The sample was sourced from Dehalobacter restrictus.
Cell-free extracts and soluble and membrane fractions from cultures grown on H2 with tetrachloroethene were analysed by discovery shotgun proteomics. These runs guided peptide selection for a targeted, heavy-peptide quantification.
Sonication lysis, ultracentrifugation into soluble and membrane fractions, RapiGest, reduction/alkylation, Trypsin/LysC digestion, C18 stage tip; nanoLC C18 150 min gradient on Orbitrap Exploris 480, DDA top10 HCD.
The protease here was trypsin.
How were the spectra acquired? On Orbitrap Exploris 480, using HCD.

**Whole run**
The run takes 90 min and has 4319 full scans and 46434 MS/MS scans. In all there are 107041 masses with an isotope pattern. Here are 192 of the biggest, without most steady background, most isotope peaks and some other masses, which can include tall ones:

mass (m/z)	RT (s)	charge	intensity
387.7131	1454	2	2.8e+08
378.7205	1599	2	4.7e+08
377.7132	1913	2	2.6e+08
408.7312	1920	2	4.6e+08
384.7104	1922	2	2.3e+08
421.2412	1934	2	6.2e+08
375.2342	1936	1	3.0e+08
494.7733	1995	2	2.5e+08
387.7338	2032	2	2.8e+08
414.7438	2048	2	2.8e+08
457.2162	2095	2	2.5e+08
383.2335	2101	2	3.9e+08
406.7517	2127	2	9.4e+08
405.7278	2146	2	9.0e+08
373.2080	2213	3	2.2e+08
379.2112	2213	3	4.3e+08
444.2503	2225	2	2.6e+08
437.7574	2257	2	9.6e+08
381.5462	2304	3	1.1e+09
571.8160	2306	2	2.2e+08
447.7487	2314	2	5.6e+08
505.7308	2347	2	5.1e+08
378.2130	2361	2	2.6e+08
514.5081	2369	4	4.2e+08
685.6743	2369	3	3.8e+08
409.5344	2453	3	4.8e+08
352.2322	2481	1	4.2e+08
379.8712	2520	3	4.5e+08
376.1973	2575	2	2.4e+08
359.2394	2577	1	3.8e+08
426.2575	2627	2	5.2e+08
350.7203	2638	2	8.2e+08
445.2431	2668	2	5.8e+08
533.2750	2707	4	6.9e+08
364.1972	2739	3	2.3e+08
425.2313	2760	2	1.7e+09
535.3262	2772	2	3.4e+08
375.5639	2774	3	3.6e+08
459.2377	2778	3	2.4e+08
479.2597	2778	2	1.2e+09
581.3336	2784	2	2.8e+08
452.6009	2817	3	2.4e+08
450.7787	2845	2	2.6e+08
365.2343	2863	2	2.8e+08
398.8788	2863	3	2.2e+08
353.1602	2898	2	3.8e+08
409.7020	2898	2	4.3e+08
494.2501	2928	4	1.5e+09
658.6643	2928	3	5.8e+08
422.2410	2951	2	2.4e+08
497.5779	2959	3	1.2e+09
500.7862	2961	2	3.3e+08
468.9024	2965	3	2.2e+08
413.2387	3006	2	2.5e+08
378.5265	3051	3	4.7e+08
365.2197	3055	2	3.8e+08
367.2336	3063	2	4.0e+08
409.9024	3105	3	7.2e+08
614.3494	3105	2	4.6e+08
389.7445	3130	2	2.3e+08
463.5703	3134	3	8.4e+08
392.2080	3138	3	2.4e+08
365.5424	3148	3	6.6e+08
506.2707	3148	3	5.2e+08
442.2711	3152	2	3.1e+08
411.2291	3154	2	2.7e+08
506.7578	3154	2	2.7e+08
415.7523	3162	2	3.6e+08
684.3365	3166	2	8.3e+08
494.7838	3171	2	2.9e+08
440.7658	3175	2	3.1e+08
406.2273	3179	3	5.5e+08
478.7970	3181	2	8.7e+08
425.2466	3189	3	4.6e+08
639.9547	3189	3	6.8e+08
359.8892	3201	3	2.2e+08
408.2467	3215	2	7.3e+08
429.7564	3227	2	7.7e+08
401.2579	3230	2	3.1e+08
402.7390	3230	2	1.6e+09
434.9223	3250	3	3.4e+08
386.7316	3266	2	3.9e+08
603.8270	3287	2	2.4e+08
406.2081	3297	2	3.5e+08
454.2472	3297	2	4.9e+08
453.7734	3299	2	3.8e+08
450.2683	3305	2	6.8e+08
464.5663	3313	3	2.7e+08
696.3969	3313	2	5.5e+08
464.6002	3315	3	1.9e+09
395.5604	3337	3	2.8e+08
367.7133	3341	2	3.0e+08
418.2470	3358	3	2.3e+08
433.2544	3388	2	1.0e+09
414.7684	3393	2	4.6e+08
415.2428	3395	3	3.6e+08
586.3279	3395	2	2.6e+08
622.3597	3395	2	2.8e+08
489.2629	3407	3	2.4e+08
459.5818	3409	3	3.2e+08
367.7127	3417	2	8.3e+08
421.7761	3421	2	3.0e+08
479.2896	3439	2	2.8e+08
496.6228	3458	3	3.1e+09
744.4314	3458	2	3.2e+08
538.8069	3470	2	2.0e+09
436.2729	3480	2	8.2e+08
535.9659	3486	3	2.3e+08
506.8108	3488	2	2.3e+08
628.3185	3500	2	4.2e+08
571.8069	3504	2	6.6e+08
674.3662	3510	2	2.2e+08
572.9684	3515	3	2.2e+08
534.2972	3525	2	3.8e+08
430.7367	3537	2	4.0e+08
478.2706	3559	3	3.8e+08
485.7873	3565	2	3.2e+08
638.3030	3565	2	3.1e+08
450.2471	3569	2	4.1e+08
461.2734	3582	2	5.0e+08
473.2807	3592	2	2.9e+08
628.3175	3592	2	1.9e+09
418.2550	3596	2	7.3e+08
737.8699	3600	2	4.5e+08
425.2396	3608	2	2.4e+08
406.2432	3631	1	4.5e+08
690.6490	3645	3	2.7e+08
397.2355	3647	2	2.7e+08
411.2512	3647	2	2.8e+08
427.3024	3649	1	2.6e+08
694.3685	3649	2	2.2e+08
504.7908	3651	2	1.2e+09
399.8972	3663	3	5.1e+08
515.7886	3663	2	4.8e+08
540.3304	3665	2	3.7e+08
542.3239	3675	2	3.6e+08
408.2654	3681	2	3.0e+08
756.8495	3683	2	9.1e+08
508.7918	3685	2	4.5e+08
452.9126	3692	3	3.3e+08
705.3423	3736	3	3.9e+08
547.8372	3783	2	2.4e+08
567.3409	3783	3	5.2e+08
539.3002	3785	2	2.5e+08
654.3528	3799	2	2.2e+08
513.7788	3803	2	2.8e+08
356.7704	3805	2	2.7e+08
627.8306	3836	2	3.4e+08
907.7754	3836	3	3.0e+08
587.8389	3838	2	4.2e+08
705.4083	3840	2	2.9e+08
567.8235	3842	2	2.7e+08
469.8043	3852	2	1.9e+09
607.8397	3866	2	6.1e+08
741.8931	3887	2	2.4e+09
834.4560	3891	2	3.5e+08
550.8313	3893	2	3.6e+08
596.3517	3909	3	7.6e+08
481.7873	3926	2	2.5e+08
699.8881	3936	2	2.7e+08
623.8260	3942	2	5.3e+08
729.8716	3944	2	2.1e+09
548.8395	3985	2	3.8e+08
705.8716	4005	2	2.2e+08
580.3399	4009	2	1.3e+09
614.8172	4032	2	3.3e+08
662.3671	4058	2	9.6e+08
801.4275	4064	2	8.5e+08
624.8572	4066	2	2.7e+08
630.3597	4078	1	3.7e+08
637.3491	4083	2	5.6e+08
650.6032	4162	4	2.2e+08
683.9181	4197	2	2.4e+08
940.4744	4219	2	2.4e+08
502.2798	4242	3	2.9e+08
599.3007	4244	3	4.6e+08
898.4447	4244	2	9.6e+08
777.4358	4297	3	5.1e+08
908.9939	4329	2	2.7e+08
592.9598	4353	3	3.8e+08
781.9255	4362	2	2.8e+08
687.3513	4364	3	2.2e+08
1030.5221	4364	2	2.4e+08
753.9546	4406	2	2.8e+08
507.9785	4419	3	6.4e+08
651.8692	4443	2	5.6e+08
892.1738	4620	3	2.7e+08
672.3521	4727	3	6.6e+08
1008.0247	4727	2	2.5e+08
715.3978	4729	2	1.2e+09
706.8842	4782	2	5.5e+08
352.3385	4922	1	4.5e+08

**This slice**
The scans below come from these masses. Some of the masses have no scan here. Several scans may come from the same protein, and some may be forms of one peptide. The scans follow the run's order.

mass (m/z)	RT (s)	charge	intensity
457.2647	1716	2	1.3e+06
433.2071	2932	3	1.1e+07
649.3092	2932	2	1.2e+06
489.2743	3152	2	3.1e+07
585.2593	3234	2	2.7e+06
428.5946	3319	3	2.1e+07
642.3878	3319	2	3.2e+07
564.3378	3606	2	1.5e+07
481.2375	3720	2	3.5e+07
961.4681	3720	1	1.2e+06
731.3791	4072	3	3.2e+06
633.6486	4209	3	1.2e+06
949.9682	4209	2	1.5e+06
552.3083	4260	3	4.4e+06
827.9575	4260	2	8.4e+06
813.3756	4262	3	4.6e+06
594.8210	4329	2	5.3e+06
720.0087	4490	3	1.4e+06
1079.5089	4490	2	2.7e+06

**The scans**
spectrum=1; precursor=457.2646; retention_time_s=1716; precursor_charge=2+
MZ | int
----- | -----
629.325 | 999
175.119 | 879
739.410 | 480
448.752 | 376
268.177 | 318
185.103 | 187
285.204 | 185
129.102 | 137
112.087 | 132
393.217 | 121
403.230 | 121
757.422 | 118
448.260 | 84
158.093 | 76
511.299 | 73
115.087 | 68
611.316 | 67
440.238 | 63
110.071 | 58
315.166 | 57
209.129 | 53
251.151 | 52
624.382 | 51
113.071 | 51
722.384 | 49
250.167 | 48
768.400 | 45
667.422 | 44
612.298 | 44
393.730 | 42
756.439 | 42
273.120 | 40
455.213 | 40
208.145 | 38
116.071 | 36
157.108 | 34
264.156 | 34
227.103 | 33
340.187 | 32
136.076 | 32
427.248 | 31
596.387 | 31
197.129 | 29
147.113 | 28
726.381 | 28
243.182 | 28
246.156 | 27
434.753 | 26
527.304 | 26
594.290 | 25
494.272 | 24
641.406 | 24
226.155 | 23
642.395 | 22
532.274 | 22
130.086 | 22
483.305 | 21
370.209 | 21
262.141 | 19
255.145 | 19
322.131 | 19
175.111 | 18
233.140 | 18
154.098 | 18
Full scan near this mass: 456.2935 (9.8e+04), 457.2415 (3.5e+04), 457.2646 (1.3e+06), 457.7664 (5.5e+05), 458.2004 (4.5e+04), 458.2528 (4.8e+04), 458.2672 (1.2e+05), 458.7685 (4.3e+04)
Top hit: KRPELDR
Match confidence: firm, 99%
Alternatives: none found
Matched peaks:
175.119	y1
403.230	y3
532.274	y4
629.325	y5
315.166	y5(2+)
393.217	y6(2+)
285.204	b2
511.299	b4
624.382	b5
739.410	b6
370.209	b6(2+)
157.108	y1-H2O
158.093	y1-NH3
273.120	y2-NH3
611.316	y5-H2O
612.298	y5-NH3
768.400	y6-NH3
268.177	b2-NH3
494.272	b4-NH3
722.384	b6-NH3
483.305	a4
596.387	a5
448.260	parent-H2O(2+)
448.752	parent-NH3(2+)
227.103	int(PE)
340.187	int(PEL)
455.213	int(PELD)
112.087	immonium R-NH3

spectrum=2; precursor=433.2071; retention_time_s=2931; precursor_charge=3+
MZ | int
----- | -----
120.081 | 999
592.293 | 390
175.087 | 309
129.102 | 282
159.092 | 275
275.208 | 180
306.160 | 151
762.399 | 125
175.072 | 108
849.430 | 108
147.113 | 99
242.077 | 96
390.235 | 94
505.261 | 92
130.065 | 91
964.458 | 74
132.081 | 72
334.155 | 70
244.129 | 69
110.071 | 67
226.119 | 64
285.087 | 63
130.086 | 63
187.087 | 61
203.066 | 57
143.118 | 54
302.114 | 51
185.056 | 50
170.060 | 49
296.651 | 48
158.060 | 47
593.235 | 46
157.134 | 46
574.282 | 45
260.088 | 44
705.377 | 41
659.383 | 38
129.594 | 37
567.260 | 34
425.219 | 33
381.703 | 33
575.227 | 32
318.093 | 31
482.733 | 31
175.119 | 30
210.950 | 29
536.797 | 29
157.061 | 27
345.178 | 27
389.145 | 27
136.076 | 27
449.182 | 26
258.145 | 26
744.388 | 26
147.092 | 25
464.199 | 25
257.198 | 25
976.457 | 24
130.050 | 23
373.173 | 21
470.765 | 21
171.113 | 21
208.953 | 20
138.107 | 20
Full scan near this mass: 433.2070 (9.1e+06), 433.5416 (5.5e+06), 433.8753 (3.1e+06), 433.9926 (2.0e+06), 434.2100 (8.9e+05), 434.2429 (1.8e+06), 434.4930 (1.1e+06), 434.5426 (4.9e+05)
Top hit: FWDSGLSDDKK
Match confidence: firm, 99%
Alternatives: none found
Matched peaks:
147.113	y1
275.208	y2
138.107	y2(2+)
390.235	y3
505.261	y4
592.293	y5
296.651	y5(2+)
705.377	y6
762.399	y7
381.703	y7(2+)
849.430	y8
425.219	y8(2+)
964.458	y9
482.733	y9(2+)
334.155	b2
449.182	b3
593.235	b5
129.102	y1-H2O
130.086	y1-NH3
257.198	y2-H2O
129.594	y2-NH3(2+)
244.129	y4-H2O(2+)
574.282	y5-H2O
744.388	y7-H2O
567.260	y10-NH3(2+)
575.227	b5-H2O
306.160	a2
143.118	int(GL-CO)
171.113	int(GL)
175.072	int(DS-CO)
185.056	int(DS-H2O)
203.066	int(DS)
242.077	int(DSG-H2O)
258.145	int(SGL)
260.088	int(DSG)
302.114	int(WD)
318.093	int(SDD)
345.178	int(SGLS)
373.173	int(DSGL)
389.145	int(WDS)
120.081	immonium F
159.092	immonium W

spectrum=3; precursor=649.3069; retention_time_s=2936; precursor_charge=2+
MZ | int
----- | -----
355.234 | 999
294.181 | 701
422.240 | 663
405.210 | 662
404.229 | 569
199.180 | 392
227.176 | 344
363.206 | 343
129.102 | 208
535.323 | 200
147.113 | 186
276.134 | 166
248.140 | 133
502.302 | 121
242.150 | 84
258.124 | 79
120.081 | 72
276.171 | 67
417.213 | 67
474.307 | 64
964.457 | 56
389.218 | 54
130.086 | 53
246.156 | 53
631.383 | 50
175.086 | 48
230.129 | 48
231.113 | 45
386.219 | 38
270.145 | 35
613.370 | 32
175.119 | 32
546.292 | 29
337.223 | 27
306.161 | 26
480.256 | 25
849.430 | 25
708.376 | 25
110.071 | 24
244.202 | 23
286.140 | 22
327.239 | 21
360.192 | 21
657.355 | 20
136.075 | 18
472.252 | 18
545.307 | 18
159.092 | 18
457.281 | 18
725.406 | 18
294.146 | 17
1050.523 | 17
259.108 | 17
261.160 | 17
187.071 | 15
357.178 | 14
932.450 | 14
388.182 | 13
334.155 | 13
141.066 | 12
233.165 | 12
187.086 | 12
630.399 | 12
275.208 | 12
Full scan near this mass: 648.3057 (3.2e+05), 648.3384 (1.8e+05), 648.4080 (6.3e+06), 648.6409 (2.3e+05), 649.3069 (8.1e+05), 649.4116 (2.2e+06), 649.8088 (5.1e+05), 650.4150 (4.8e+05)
Same neutral mass as scan 2, in a different charge state and at about the same time. Recurring here: scan 2's b2, y1, y2, y8 and y9.
Top hit: FWDSGLSDDKK
Match confidence: good, 90%
Alternatives: none found
Matched peaks:
147.113	y1
275.208	y2
849.430	y8
964.457	y9
334.155	b2
129.102	y1-H2O
130.086	y1-NH3
306.161	a2
120.081	immonium F
159.092	immonium W

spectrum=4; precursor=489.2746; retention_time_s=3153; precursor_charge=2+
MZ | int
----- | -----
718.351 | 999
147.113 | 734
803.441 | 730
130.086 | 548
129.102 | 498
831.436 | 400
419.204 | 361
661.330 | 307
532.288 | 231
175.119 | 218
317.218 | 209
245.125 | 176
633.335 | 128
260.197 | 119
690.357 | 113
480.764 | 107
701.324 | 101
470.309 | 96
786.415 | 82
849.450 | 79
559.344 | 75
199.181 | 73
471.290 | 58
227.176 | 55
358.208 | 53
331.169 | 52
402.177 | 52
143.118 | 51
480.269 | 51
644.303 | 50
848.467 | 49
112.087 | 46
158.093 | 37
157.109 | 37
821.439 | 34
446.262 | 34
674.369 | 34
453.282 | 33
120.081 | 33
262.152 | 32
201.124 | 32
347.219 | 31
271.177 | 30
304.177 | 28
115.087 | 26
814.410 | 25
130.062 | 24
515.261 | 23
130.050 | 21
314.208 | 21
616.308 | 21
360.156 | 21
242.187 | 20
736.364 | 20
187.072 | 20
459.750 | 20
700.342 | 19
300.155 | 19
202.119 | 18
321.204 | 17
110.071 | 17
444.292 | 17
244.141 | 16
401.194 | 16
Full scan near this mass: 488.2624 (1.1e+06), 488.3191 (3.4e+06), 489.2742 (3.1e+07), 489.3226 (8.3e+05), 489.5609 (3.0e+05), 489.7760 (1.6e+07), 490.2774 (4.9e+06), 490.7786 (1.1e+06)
Top hit: RFDIEGLK
Match confidence: firm, 99%
Alternatives: none found
Matched peaks:
147.113	y1
260.197	y2
317.218	y3
446.262	y4
559.344	y5
674.369	y6
821.439	y7
304.177	b2
419.204	b3
532.288	b4
661.330	b5
331.169	b5(2+)
718.351	b6
831.436	b7
129.102	y1-H2O
130.086	y1-NH3
242.187	y2-H2O
401.194	b3-H2O
402.177	b3-NH3
515.261	b4-NH3
644.303	b5-NH3
700.342	b6-H2O
701.324	b6-NH3
814.410	b7-NH3
633.335	a5
690.357	a6
803.441	a7
480.269	parent-H2O(2+)
480.764	parent-NH3(2+)
187.072	int(EG)
300.155	int(IEG)
112.087	immonium R-NH3
120.081	immonium F

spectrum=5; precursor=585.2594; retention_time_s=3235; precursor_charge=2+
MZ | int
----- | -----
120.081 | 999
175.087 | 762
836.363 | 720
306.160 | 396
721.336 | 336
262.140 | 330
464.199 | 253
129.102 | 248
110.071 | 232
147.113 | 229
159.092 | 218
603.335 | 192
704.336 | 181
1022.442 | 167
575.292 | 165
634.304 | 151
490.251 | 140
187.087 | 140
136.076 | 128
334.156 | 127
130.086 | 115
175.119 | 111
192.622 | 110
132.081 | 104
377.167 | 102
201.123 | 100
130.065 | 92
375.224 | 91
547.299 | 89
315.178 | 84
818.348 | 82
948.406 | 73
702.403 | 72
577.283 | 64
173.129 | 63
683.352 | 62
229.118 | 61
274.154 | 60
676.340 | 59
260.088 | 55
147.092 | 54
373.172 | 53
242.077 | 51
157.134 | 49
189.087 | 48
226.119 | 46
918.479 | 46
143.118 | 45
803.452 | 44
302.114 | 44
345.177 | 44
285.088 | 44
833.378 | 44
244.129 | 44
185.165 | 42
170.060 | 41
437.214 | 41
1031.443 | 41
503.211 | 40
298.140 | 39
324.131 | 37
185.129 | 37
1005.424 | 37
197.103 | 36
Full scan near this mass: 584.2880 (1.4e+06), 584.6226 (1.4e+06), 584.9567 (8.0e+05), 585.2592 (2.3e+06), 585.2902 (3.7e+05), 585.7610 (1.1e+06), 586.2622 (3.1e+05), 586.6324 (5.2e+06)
Relative to scan 3, this peptide measures about 128.10 Da lighter. Shared peaks include scan 3's b2 and y1. Shifted by that mass: scan 3's y8 to 721.336 (y7 here), y9 to 836.363 (y8 here).
Top hit: FWDSGLSDDK
Match confidence: firm, 99%
Alternatives: none found
Matched peaks:
147.113	y1
262.140	y2
377.167	y3
464.199	y4
577.283	y5
634.304	y6
721.336	y7
836.363	y8
1022.442	y9
334.156	b2
129.102	y1-H2O
130.086	y1-NH3
244.129	y2-H2O
818.348	y8-H2O
1005.424	y9-NH3
503.211	y9-NH3(2+)
306.160	a2
173.129	int(LS-CO)
201.123	int(LS)
242.077	int(DSG-H2O)
260.088	int(DSG)
302.114	int(WD)
345.177	int(SGLS)
373.172	int(DSGL)
120.081	immonium F
159.092	immonium W
Likely also present: GRTPYEEDTVIDLDK, 3+, precursor 584.29. Ions: b3 315.178, y3 375.224, y4 490.251, b5 575.292, y5 603.335, y6 702.403, b6 704.336, y7 803.452, b7 833.378, y8 918.479, b8 948.406

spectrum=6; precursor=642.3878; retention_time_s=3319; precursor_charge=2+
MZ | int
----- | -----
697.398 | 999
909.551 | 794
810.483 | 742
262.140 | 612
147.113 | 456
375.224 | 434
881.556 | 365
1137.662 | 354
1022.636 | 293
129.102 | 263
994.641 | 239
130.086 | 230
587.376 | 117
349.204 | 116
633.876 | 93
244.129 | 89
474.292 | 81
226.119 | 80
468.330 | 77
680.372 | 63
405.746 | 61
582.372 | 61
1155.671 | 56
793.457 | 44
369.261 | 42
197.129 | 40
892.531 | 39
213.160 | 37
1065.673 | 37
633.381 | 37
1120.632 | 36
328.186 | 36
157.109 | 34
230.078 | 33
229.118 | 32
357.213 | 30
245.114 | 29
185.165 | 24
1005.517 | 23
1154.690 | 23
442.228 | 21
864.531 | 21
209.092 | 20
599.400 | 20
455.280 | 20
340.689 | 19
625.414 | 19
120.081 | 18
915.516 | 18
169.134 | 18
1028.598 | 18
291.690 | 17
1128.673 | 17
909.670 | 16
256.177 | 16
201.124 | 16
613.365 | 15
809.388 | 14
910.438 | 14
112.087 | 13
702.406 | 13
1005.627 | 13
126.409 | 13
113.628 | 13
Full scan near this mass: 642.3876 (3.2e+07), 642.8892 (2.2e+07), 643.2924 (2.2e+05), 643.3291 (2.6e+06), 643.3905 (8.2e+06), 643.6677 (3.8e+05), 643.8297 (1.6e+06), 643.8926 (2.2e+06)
Top hit: RVLVNDLVLDK
Match confidence: firm, 99%
Alternatives: none found
Matched peaks:
147.113	y1
262.140	y2
375.224	y3
474.292	y4
587.376	y5
702.406	y6
915.516	y8
1028.598	y9
256.177	b2
369.261	b3
468.330	b4
582.372	b5
291.690	b5(2+)
697.398	b6
349.204	b6(2+)
810.483	b7
405.746	b7(2+)
909.551	b8
455.280	b8(2+)
1022.636	b9
1137.662	b10
129.102	y1-H2O
130.086	y1-NH3
244.129	y2-H2O
245.114	y2-NH3
357.213	y3-H2O
680.372	b6-NH3
340.689	b6-NH3(2+)
793.457	b7-NH3
892.531	b8-NH3
1120.632	b10-NH3
881.556	a8
994.641	a9
633.381	parent-H2O(2+)
633.876	parent-NH3(2+)
185.165	int(VL-CO)
201.124	int(DL-CO)
213.160	int(VL)
229.118	int(DL)
230.078	int(ND)
328.186	int(DLV)
442.228	int(LVND)
112.087	immonium R-NH3

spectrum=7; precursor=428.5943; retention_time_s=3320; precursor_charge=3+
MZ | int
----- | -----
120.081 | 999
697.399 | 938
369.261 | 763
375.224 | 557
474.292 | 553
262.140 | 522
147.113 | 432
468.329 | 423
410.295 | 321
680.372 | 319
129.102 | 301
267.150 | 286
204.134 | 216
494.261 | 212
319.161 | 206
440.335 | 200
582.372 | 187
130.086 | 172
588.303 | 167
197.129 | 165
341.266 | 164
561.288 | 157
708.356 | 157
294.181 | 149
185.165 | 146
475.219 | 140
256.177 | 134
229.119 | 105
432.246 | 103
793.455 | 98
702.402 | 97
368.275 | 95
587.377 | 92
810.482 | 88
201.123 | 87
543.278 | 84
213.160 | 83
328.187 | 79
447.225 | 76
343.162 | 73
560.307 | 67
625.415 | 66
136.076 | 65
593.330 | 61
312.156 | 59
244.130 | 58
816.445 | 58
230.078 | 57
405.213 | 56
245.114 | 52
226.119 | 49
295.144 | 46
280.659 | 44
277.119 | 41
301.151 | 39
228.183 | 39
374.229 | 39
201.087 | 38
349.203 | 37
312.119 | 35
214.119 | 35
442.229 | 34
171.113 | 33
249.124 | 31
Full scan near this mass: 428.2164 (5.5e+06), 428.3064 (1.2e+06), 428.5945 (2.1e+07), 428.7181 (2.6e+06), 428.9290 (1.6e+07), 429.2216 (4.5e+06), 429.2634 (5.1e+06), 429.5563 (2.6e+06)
Same neutral mass as scan 6, in a different charge state and at about the same time. Shared peaks include that scan's b6(2+), b7, y1, y2, y3, y4, y5 and y6.
Top hit: RVLVNDLVLDK
Match confidence: firm, 99%
Alternatives: none found
Matched peaks:
147.113	y1
262.140	y2
375.224	y3
474.292	y4
587.377	y5
702.402	y6
816.445	y7
256.177	b2
369.261	b3
468.329	b4
582.372	b5
697.399	b6
349.203	b6(2+)
810.482	b7
129.102	y1-H2O
130.086	y1-NH3
244.130	y2-H2O
245.114	y2-NH3
120.081	b2-NH3(2+)
680.372	b6-NH3
793.455	b7-NH3
228.183	a2
341.266	a3
440.335	a4
185.165	int(VL-CO)
201.123	int(DL-CO)
213.160	int(VL)
214.119	int(VN)
229.119	int(DL)
230.078	int(ND)
328.187	int(DLV)
343.162	int(NDL)
442.229	int(LVND)

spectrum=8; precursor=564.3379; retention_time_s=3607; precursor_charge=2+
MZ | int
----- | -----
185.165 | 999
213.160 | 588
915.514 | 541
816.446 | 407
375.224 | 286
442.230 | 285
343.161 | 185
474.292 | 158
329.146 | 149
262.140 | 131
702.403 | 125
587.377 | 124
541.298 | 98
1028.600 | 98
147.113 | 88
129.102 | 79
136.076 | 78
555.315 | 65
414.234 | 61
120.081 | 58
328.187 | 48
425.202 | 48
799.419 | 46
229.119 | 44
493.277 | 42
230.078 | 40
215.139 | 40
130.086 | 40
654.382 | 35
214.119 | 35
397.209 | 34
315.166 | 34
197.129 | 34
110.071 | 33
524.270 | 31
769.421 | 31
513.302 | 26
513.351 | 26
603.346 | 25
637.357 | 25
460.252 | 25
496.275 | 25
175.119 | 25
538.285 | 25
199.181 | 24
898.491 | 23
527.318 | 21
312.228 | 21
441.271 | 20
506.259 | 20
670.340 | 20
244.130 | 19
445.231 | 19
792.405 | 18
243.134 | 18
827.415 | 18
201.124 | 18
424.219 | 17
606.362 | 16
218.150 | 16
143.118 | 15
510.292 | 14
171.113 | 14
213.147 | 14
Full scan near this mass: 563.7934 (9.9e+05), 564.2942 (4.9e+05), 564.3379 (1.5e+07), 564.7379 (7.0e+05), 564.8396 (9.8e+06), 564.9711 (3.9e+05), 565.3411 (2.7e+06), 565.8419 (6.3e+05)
Compared with scan 6, this peptide measures about 156.10 Da lighter. Recurring here: scan 6's y1, y2, y3, y4, y5, y6, y8 and y9. Moved by the same mass: that scan's b3 to 213.160 (b2 here), b4 to 312.228 (b3 here), b6 to 541.298 (b5 here), b7 to 654.382 (b6 here).
Top hit: VLVNDLVLDK
Match confidence: firm, 99%
Alternatives: none found
Matched peaks:
147.113	y1
262.140	y2
375.224	y3
474.292	y4
587.377	y5
702.403	y6
816.446	y7
915.514	y8
1028.600	y9
213.160	b2
312.228	b3
541.298	b5
654.382	b6
129.102	y1-H2O
130.086	y1-NH3
244.130	y2-H2O
799.419	y7-NH3
898.491	y8-NH3
524.270	b5-NH3
637.357	b6-NH3
185.165	a2
513.302	a5
201.124	int(DL-CO)
214.119	int(VN)
229.119	int(DL)
230.078	int(ND)
328.187	int(DLV)
329.146	int(VND)
343.161	int(NDL)
441.271	int(DLVL)
442.230	int(LVND)

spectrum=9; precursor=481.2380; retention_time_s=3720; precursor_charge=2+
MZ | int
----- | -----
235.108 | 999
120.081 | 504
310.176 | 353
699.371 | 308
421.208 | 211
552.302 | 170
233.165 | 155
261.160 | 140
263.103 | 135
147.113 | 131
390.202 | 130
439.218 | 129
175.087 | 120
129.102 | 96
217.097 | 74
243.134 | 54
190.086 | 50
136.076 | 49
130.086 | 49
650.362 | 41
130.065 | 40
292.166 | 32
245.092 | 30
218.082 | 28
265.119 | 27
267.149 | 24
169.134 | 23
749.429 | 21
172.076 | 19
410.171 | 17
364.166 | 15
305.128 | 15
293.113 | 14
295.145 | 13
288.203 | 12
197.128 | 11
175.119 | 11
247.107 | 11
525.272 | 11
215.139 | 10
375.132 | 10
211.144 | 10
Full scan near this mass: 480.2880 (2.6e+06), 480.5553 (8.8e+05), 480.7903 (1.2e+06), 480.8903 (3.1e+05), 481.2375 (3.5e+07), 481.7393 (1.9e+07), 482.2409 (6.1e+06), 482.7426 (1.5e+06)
Top hit: DFFIEYK
Match confidence: good, 90%
Alternatives: none found
Matched peaks:
147.113	y1
310.176	y2
439.218	y3
552.302	y4
699.371	y5
263.103	b2
410.171	b3
129.102	y1-H2O
130.086	y1-NH3
292.166	y2-H2O
421.208	y3-H2O
245.092	b2-H2O
235.108	a2
215.139	int(IE-CO)
233.165	int(FI-CO)
243.134	int(IE)
261.160	int(FI)
265.119	int(EY-CO)
267.149	int(FF-CO)
293.113	int(EY)
295.145	int(FF)
390.202	int(FIE)
120.081	immonium F
136.076	immonium Y

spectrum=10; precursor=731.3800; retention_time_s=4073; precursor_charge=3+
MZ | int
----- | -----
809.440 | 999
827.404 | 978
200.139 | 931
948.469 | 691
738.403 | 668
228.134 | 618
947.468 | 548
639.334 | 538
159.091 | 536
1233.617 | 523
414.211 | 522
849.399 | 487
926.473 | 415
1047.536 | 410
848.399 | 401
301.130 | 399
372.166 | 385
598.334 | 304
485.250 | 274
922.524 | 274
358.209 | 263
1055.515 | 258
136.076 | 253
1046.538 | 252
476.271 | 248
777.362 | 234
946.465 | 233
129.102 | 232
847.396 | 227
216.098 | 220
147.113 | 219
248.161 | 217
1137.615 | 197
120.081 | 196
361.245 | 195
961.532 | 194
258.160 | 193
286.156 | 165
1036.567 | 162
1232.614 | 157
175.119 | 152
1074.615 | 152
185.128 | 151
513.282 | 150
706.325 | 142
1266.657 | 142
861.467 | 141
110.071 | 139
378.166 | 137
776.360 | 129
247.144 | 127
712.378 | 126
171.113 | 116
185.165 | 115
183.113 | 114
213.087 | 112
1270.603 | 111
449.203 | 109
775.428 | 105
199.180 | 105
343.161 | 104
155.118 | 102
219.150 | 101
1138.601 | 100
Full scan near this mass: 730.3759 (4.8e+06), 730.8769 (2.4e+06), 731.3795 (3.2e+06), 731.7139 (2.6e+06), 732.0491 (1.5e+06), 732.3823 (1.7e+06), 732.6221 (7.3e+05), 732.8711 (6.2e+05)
Top hit: YHALLNDVETNLAVYDLTK
Match confidence: firm, 99%
Alternatives: none found
Matched peaks:
147.113	y1
248.161	y2
361.245	y3
476.271	y4
639.334	y5
738.403	y6
809.440	y7
922.524	y8
1036.567	y9
1137.615	y10
1266.657	y11
301.130	b2
372.166	b3
485.250	b4
598.334	b5
712.378	b6
827.404	b7
926.473	b8
1055.515	b9
1270.603	b11
129.102	y1-H2O
171.113	int(AV)
185.128	int(AL)
200.139	int(LN-CO)
216.098	int(TN)
228.134	int(LN)
343.161	int(LND)
378.166	int(VYD)
449.203	int(AVYD)
110.071	immonium H
136.076	immonium Y

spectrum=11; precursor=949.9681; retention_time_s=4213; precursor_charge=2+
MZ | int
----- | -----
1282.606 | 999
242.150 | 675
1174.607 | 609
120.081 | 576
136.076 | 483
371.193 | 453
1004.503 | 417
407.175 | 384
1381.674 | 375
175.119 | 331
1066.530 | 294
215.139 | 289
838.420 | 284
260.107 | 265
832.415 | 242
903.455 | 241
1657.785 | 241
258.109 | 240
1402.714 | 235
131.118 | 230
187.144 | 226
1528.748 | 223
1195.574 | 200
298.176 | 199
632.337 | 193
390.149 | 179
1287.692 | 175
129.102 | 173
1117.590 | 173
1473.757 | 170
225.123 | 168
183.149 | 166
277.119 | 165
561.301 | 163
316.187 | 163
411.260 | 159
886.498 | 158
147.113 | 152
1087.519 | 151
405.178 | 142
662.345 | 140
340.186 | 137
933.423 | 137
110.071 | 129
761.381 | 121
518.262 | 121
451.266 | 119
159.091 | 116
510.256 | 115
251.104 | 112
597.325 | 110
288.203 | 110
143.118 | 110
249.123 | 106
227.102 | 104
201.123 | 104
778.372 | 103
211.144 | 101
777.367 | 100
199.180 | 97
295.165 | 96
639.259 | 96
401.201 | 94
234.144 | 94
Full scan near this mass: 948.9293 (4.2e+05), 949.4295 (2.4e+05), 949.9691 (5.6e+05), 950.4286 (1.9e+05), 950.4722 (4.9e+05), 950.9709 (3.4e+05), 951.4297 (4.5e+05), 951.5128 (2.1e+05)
Top hit: IQEFVSEDLSNWYIR
Match confidence: firm, 99%
Alternatives: none found
Matched peaks:
175.119	y1
288.203	y2
451.266	y3
838.420	y6
1066.530	y8
1195.574	y9
1282.606	y10
1381.674	y11
1528.748	y12
1657.785	y13
242.150	b2
371.193	b3
518.262	b4
225.123	b2-NH3
201.123	int(LS)
249.123	int(EF-CO)
258.109	int(QE)
277.119	int(EF)
405.178	int(QEF)
120.081	immonium F
136.076	immonium Y
159.091	immonium W

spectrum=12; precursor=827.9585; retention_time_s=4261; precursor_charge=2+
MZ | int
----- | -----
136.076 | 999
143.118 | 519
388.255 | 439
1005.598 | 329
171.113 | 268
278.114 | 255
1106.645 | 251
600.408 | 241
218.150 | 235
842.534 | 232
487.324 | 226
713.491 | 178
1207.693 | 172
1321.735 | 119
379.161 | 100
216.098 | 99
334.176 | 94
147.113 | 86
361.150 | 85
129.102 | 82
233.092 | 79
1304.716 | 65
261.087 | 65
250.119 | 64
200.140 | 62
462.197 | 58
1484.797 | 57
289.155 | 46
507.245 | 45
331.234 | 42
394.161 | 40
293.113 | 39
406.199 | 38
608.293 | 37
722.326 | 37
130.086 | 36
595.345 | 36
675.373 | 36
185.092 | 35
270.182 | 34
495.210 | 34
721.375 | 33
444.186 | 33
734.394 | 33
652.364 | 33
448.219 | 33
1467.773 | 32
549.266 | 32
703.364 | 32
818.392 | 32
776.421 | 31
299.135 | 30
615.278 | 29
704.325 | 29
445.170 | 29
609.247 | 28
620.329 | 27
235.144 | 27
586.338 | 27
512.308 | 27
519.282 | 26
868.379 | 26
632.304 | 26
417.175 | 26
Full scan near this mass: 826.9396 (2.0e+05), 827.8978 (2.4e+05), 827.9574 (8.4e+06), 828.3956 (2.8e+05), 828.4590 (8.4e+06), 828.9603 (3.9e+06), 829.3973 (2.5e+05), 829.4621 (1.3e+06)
Top hit: AVYNTTYEILVGIAK
Match confidence: firm, 99%
Alternatives: none found
Matched peaks:
147.113	y1
218.150	y2
331.234	y3
388.255	y4
487.324	y5
600.408	y6
713.491	y7
842.534	y8
1005.598	y9
1106.645	y10
1207.693	y11
1321.735	y12
1484.797	y13
171.113	b2
334.176	b3
448.219	b4
549.266	b5
129.102	y1-H2O
130.086	y1-NH3
200.140	y2-H2O
595.345	y11-H2O(2+)
1304.716	y12-NH3
652.364	y12-H2O(2+)
1467.773	y13-NH3
734.394	y13-NH3(2+)
632.304	b6-H2O
143.118	a2
216.098	int(NT)
250.119	int(YN-CO)
270.182	int(LVG)
278.114	int(YN)
293.113	int(YE)
361.150	int(YNT-H2O)
379.161	int(YNT)
394.161	int(TYE)
406.199	int(YEI)
495.210	int(TTYE)
507.245	int(TYEI)
519.282	int(YEIL)
136.076	immonium Y

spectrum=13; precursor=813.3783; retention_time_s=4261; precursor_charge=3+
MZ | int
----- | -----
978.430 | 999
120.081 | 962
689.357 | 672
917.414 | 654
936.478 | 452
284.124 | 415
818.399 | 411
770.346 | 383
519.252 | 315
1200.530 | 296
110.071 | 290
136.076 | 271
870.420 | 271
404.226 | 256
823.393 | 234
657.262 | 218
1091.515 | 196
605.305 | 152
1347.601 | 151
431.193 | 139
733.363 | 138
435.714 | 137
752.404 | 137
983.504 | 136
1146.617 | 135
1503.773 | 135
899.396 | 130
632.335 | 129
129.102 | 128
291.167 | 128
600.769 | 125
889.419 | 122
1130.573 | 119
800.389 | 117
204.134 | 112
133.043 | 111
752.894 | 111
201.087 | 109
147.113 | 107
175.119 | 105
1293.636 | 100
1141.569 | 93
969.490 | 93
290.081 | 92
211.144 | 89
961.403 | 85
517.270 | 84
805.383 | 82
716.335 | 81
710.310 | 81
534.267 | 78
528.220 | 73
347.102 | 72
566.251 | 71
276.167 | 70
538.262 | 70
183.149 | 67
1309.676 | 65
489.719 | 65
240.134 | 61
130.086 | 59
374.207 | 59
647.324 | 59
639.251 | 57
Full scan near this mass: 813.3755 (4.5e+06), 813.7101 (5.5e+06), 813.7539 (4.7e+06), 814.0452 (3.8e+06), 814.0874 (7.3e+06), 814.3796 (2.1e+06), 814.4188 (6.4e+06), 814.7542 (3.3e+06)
Top hit: ENFHELFPADFIC[+57.0215]EGIDQTR
Match confidence: firm, 99%
Alternatives: none found
Matched peaks:
175.119	y1
276.167	y2
404.226	y3
519.252	y4
632.335	y5
689.357	y6
818.399	y7
978.430	y8
489.719	y8(2+)
1091.515	y9
528.220	b4
657.262	b5
770.346	b6
917.414	b7
1200.530	b10
600.769	b10(2+)
1347.601	b11
800.389	y7-H2O
961.403	y8-NH3
639.251	b5-H2O
899.396	b7-H2O
889.419	a7
284.124	int(PAD)
290.081	int(C[+57.0215]E)
347.102	int(C[+57.0215]EG)
431.193	int(FPAD)
110.071	immonium H
120.081	immonium F
133.043	immonium C(cam)
Likely also present: AELDHGSLIPLYFLHQAGWSGK, 3+, precursor 813.75. Ions: y1 147.113, b2 201.087, y2 204.134, y3 291.167, y5 534.267, y6 605.305, b7 710.310, y7 733.363, b8 823.393, y8 870.420, b9 936.478, y9 983.504, y10 1130.573, b11 1146.617, y11 1293.636, b12 1309.676, y13 1503.773

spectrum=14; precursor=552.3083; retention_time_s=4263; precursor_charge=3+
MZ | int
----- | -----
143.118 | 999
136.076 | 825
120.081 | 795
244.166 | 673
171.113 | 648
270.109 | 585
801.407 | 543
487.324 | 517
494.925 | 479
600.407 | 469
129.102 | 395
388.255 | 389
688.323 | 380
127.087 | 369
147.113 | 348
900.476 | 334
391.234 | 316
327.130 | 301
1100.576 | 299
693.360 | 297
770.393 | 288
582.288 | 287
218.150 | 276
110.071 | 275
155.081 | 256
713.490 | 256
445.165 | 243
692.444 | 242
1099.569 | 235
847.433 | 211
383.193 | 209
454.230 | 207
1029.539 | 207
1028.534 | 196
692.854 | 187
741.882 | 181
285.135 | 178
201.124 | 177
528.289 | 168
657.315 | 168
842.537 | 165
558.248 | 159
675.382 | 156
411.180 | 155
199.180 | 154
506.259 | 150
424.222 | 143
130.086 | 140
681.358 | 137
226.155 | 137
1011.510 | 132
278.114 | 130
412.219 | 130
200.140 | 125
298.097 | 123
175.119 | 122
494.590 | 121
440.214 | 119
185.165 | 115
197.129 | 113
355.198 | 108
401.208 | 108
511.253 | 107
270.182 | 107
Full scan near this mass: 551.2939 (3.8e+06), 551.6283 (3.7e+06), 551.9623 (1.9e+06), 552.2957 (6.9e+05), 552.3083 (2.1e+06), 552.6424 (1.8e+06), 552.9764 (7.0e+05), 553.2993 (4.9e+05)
Same neutral mass as scan 12, at another charge and at about the same time. The peaks in common include that scan's b2, y1, y2, y4, y5, y6, y7 and y8.
Top hit: AVYNTTYEILVGIAK
Match confidence: firm, 99%
Alternatives: none found
Matched peaks:
147.113	y1
218.150	y2
388.255	y4
487.324	y5
244.166	y5(2+)
600.407	y6
713.490	y7
842.537	y8
171.113	b2
129.102	y1-H2O
130.086	y1-NH3
200.140	y2-H2O
201.124	y2-NH3
143.118	a2
270.182	int(LVG)
136.076	immonium Y
Likely also present: IGPGDLAQVLC[+57.0215]HFPK, 3+, precursor 551.29. Ions: y3 391.234, b5 440.214, y4 528.289, y5 688.323, y6 801.407, y7 900.476, y8 1028.534, y9 1099.569

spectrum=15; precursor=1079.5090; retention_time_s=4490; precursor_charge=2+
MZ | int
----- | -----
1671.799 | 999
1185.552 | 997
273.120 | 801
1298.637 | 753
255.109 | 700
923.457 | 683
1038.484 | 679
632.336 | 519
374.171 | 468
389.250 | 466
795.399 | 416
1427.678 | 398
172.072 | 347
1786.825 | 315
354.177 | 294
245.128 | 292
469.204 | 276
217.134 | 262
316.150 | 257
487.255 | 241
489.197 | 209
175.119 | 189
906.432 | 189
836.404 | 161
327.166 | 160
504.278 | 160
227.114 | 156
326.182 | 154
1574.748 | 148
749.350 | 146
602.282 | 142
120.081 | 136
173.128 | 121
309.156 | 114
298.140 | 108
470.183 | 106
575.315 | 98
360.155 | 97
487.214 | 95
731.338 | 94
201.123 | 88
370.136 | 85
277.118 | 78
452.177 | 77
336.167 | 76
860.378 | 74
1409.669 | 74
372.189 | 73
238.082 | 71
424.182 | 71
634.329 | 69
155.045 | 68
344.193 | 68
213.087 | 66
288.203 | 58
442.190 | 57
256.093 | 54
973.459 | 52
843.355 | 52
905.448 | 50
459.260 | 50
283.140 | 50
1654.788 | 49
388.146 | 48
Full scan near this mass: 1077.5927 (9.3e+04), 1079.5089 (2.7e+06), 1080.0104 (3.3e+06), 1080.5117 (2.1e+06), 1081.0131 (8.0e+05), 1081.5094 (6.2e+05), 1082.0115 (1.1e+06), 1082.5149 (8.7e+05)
Top hit: GNTVDPFELFDQYGADTLR
Match confidence: firm, 99%
Alternatives: none found
Matched peaks:
175.119	y1
288.203	y2
389.250	y3
504.278	y4
575.315	y5
632.336	y6
795.399	y7
923.457	y8
1038.484	y9
1185.552	y10
1298.637	y11
1427.678	y12
1574.748	y13
1671.799	y14
836.404	y14(2+)
1786.825	y15
172.072	b2
273.120	b3
372.189	b4
487.214	b5
731.338	b7
860.378	b8
973.459	b9
487.255	y4-NH3
905.448	y8-H2O
906.432	y8-NH3
1409.669	y12-H2O
1654.788	y14-NH3
155.045	b2-NH3
255.109	b3-H2O
256.093	b3-NH3
354.177	b4-H2O
469.204	b5-H2O
470.183	b5-NH3
843.355	b8-NH3
344.193	a4
173.128	int(TV-CO)
201.123	int(TV)
213.087	int(DP)
217.134	int(PF-CO)
245.128	int(PF)
277.118	int(FE)
298.140	int(TVD-H2O)
316.150	int(TVD)
360.155	int(DPF)
374.171	int(PFE)
489.197	int(DPFE)
749.350	int(PFELFD)
120.081	immonium F

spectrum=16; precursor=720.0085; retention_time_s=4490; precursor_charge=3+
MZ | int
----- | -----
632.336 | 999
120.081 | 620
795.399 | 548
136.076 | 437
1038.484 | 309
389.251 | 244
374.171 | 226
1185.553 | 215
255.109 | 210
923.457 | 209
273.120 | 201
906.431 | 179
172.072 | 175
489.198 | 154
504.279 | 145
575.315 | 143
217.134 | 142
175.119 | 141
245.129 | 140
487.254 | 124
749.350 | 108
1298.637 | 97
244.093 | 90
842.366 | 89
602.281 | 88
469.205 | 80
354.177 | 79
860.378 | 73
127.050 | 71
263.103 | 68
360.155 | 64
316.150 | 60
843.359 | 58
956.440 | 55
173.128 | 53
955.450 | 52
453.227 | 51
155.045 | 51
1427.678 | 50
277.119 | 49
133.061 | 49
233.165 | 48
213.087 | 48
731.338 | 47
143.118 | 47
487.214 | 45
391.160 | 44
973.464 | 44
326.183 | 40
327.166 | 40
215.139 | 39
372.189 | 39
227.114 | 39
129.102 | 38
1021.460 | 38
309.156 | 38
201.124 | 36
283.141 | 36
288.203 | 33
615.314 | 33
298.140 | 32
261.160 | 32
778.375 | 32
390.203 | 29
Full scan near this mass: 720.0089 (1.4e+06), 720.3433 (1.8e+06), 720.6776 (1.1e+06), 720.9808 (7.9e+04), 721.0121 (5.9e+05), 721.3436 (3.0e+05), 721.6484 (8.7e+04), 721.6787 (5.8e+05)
The same neutral mass as scan 15, at another charge and at about the same time. Recurring here: that scan's y5, y6, y7, y8, y9, y10, y11 and y12.
Top hit: GNTVDPFELFDQYGADTLR
Match confidence: firm, 99%
Alternatives: none found
Matched peaks:
175.119	y1
288.203	y2
389.251	y3
504.279	y4
575.315	y5
632.336	y6
795.399	y7
923.457	y8
1038.484	y9
1185.553	y10
1298.637	y11
1427.678	y12
172.072	b2
273.120	b3
372.189	b4
487.214	b5
731.338	b7
860.378	b8
973.464	b9
487.254	y4-NH3
615.314	y6-NH3
778.375	y7-NH3
906.431	y8-NH3
453.227	y8-H2O(2+)
1021.460	y9-NH3
155.045	b2-NH3
255.109	b3-H2O
354.177	b4-H2O
469.205	b5-H2O
842.366	b8-H2O
843.359	b8-NH3
955.450	b9-H2O
956.440	b9-NH3
173.128	int(TV-CO)
201.124	int(TV)
213.087	int(DP)
215.139	int(TL)
217.134	int(PF-CO)
233.165	int(LF-CO)
244.093	int(DQ)
245.129	int(PF)
261.160	int(LF)
263.103	int(FD)
277.119	int(FE)
298.140	int(TVD-H2O)
316.150	int(TVD)
360.155	int(DPF)
374.171	int(PFE)
390.203	int(FEL)
391.160	int(FDQ)
489.198	int(DPFE)
749.350	int(PFELFD)
120.081	immonium F
136.076	immonium Y

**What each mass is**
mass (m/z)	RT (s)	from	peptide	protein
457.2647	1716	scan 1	KRPELDR	ileS
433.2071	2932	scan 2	FWDSGLSDDKK	ileS
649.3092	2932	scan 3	FWDSGLSDDKK	ileS
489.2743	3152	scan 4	RFDIEGLK	ileS
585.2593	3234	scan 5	FWDSGLSDDK	ileS
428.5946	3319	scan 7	RVLVNDLVLDK	ileS
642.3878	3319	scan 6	RVLVNDLVLDK	ileS
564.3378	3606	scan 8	VLVNDLVLDK	ileS
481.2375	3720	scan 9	DFFIEYK	ileS
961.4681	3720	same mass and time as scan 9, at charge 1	DFFIEYK	ileS
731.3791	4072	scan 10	YHALLNDVETNLAVYDLTK	ileS
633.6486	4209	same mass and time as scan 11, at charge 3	IQEFVSEDLSNWYIR	ileS
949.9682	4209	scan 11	IQEFVSEDLSNWYIR	ileS
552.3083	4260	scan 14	AVYNTTYEILVGIAK	ileS
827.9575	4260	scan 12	AVYNTTYEILVGIAK	ileS
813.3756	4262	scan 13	ENFHELFPADFIC[+57.0215]EGIDQTR	ileS
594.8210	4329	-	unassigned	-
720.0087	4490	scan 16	GNTVDPFELFDQYGADTLR	ileS
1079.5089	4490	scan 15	GNTVDPFELFDQYGADTLR	ileS

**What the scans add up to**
- Scans 1, 2, 3, 4, 5, 6, 7, 8, 9, 10, 11, 12, 13, 14, 15 and 16: 12 peptides of Isoleucine--tRNA ligase (ileS, A0A857DG91). These scans cover residues 535-554, 575-585, 595-613, 627-634, 664-677, 683-701, 706-720 and 726-751 of its 1033 residues.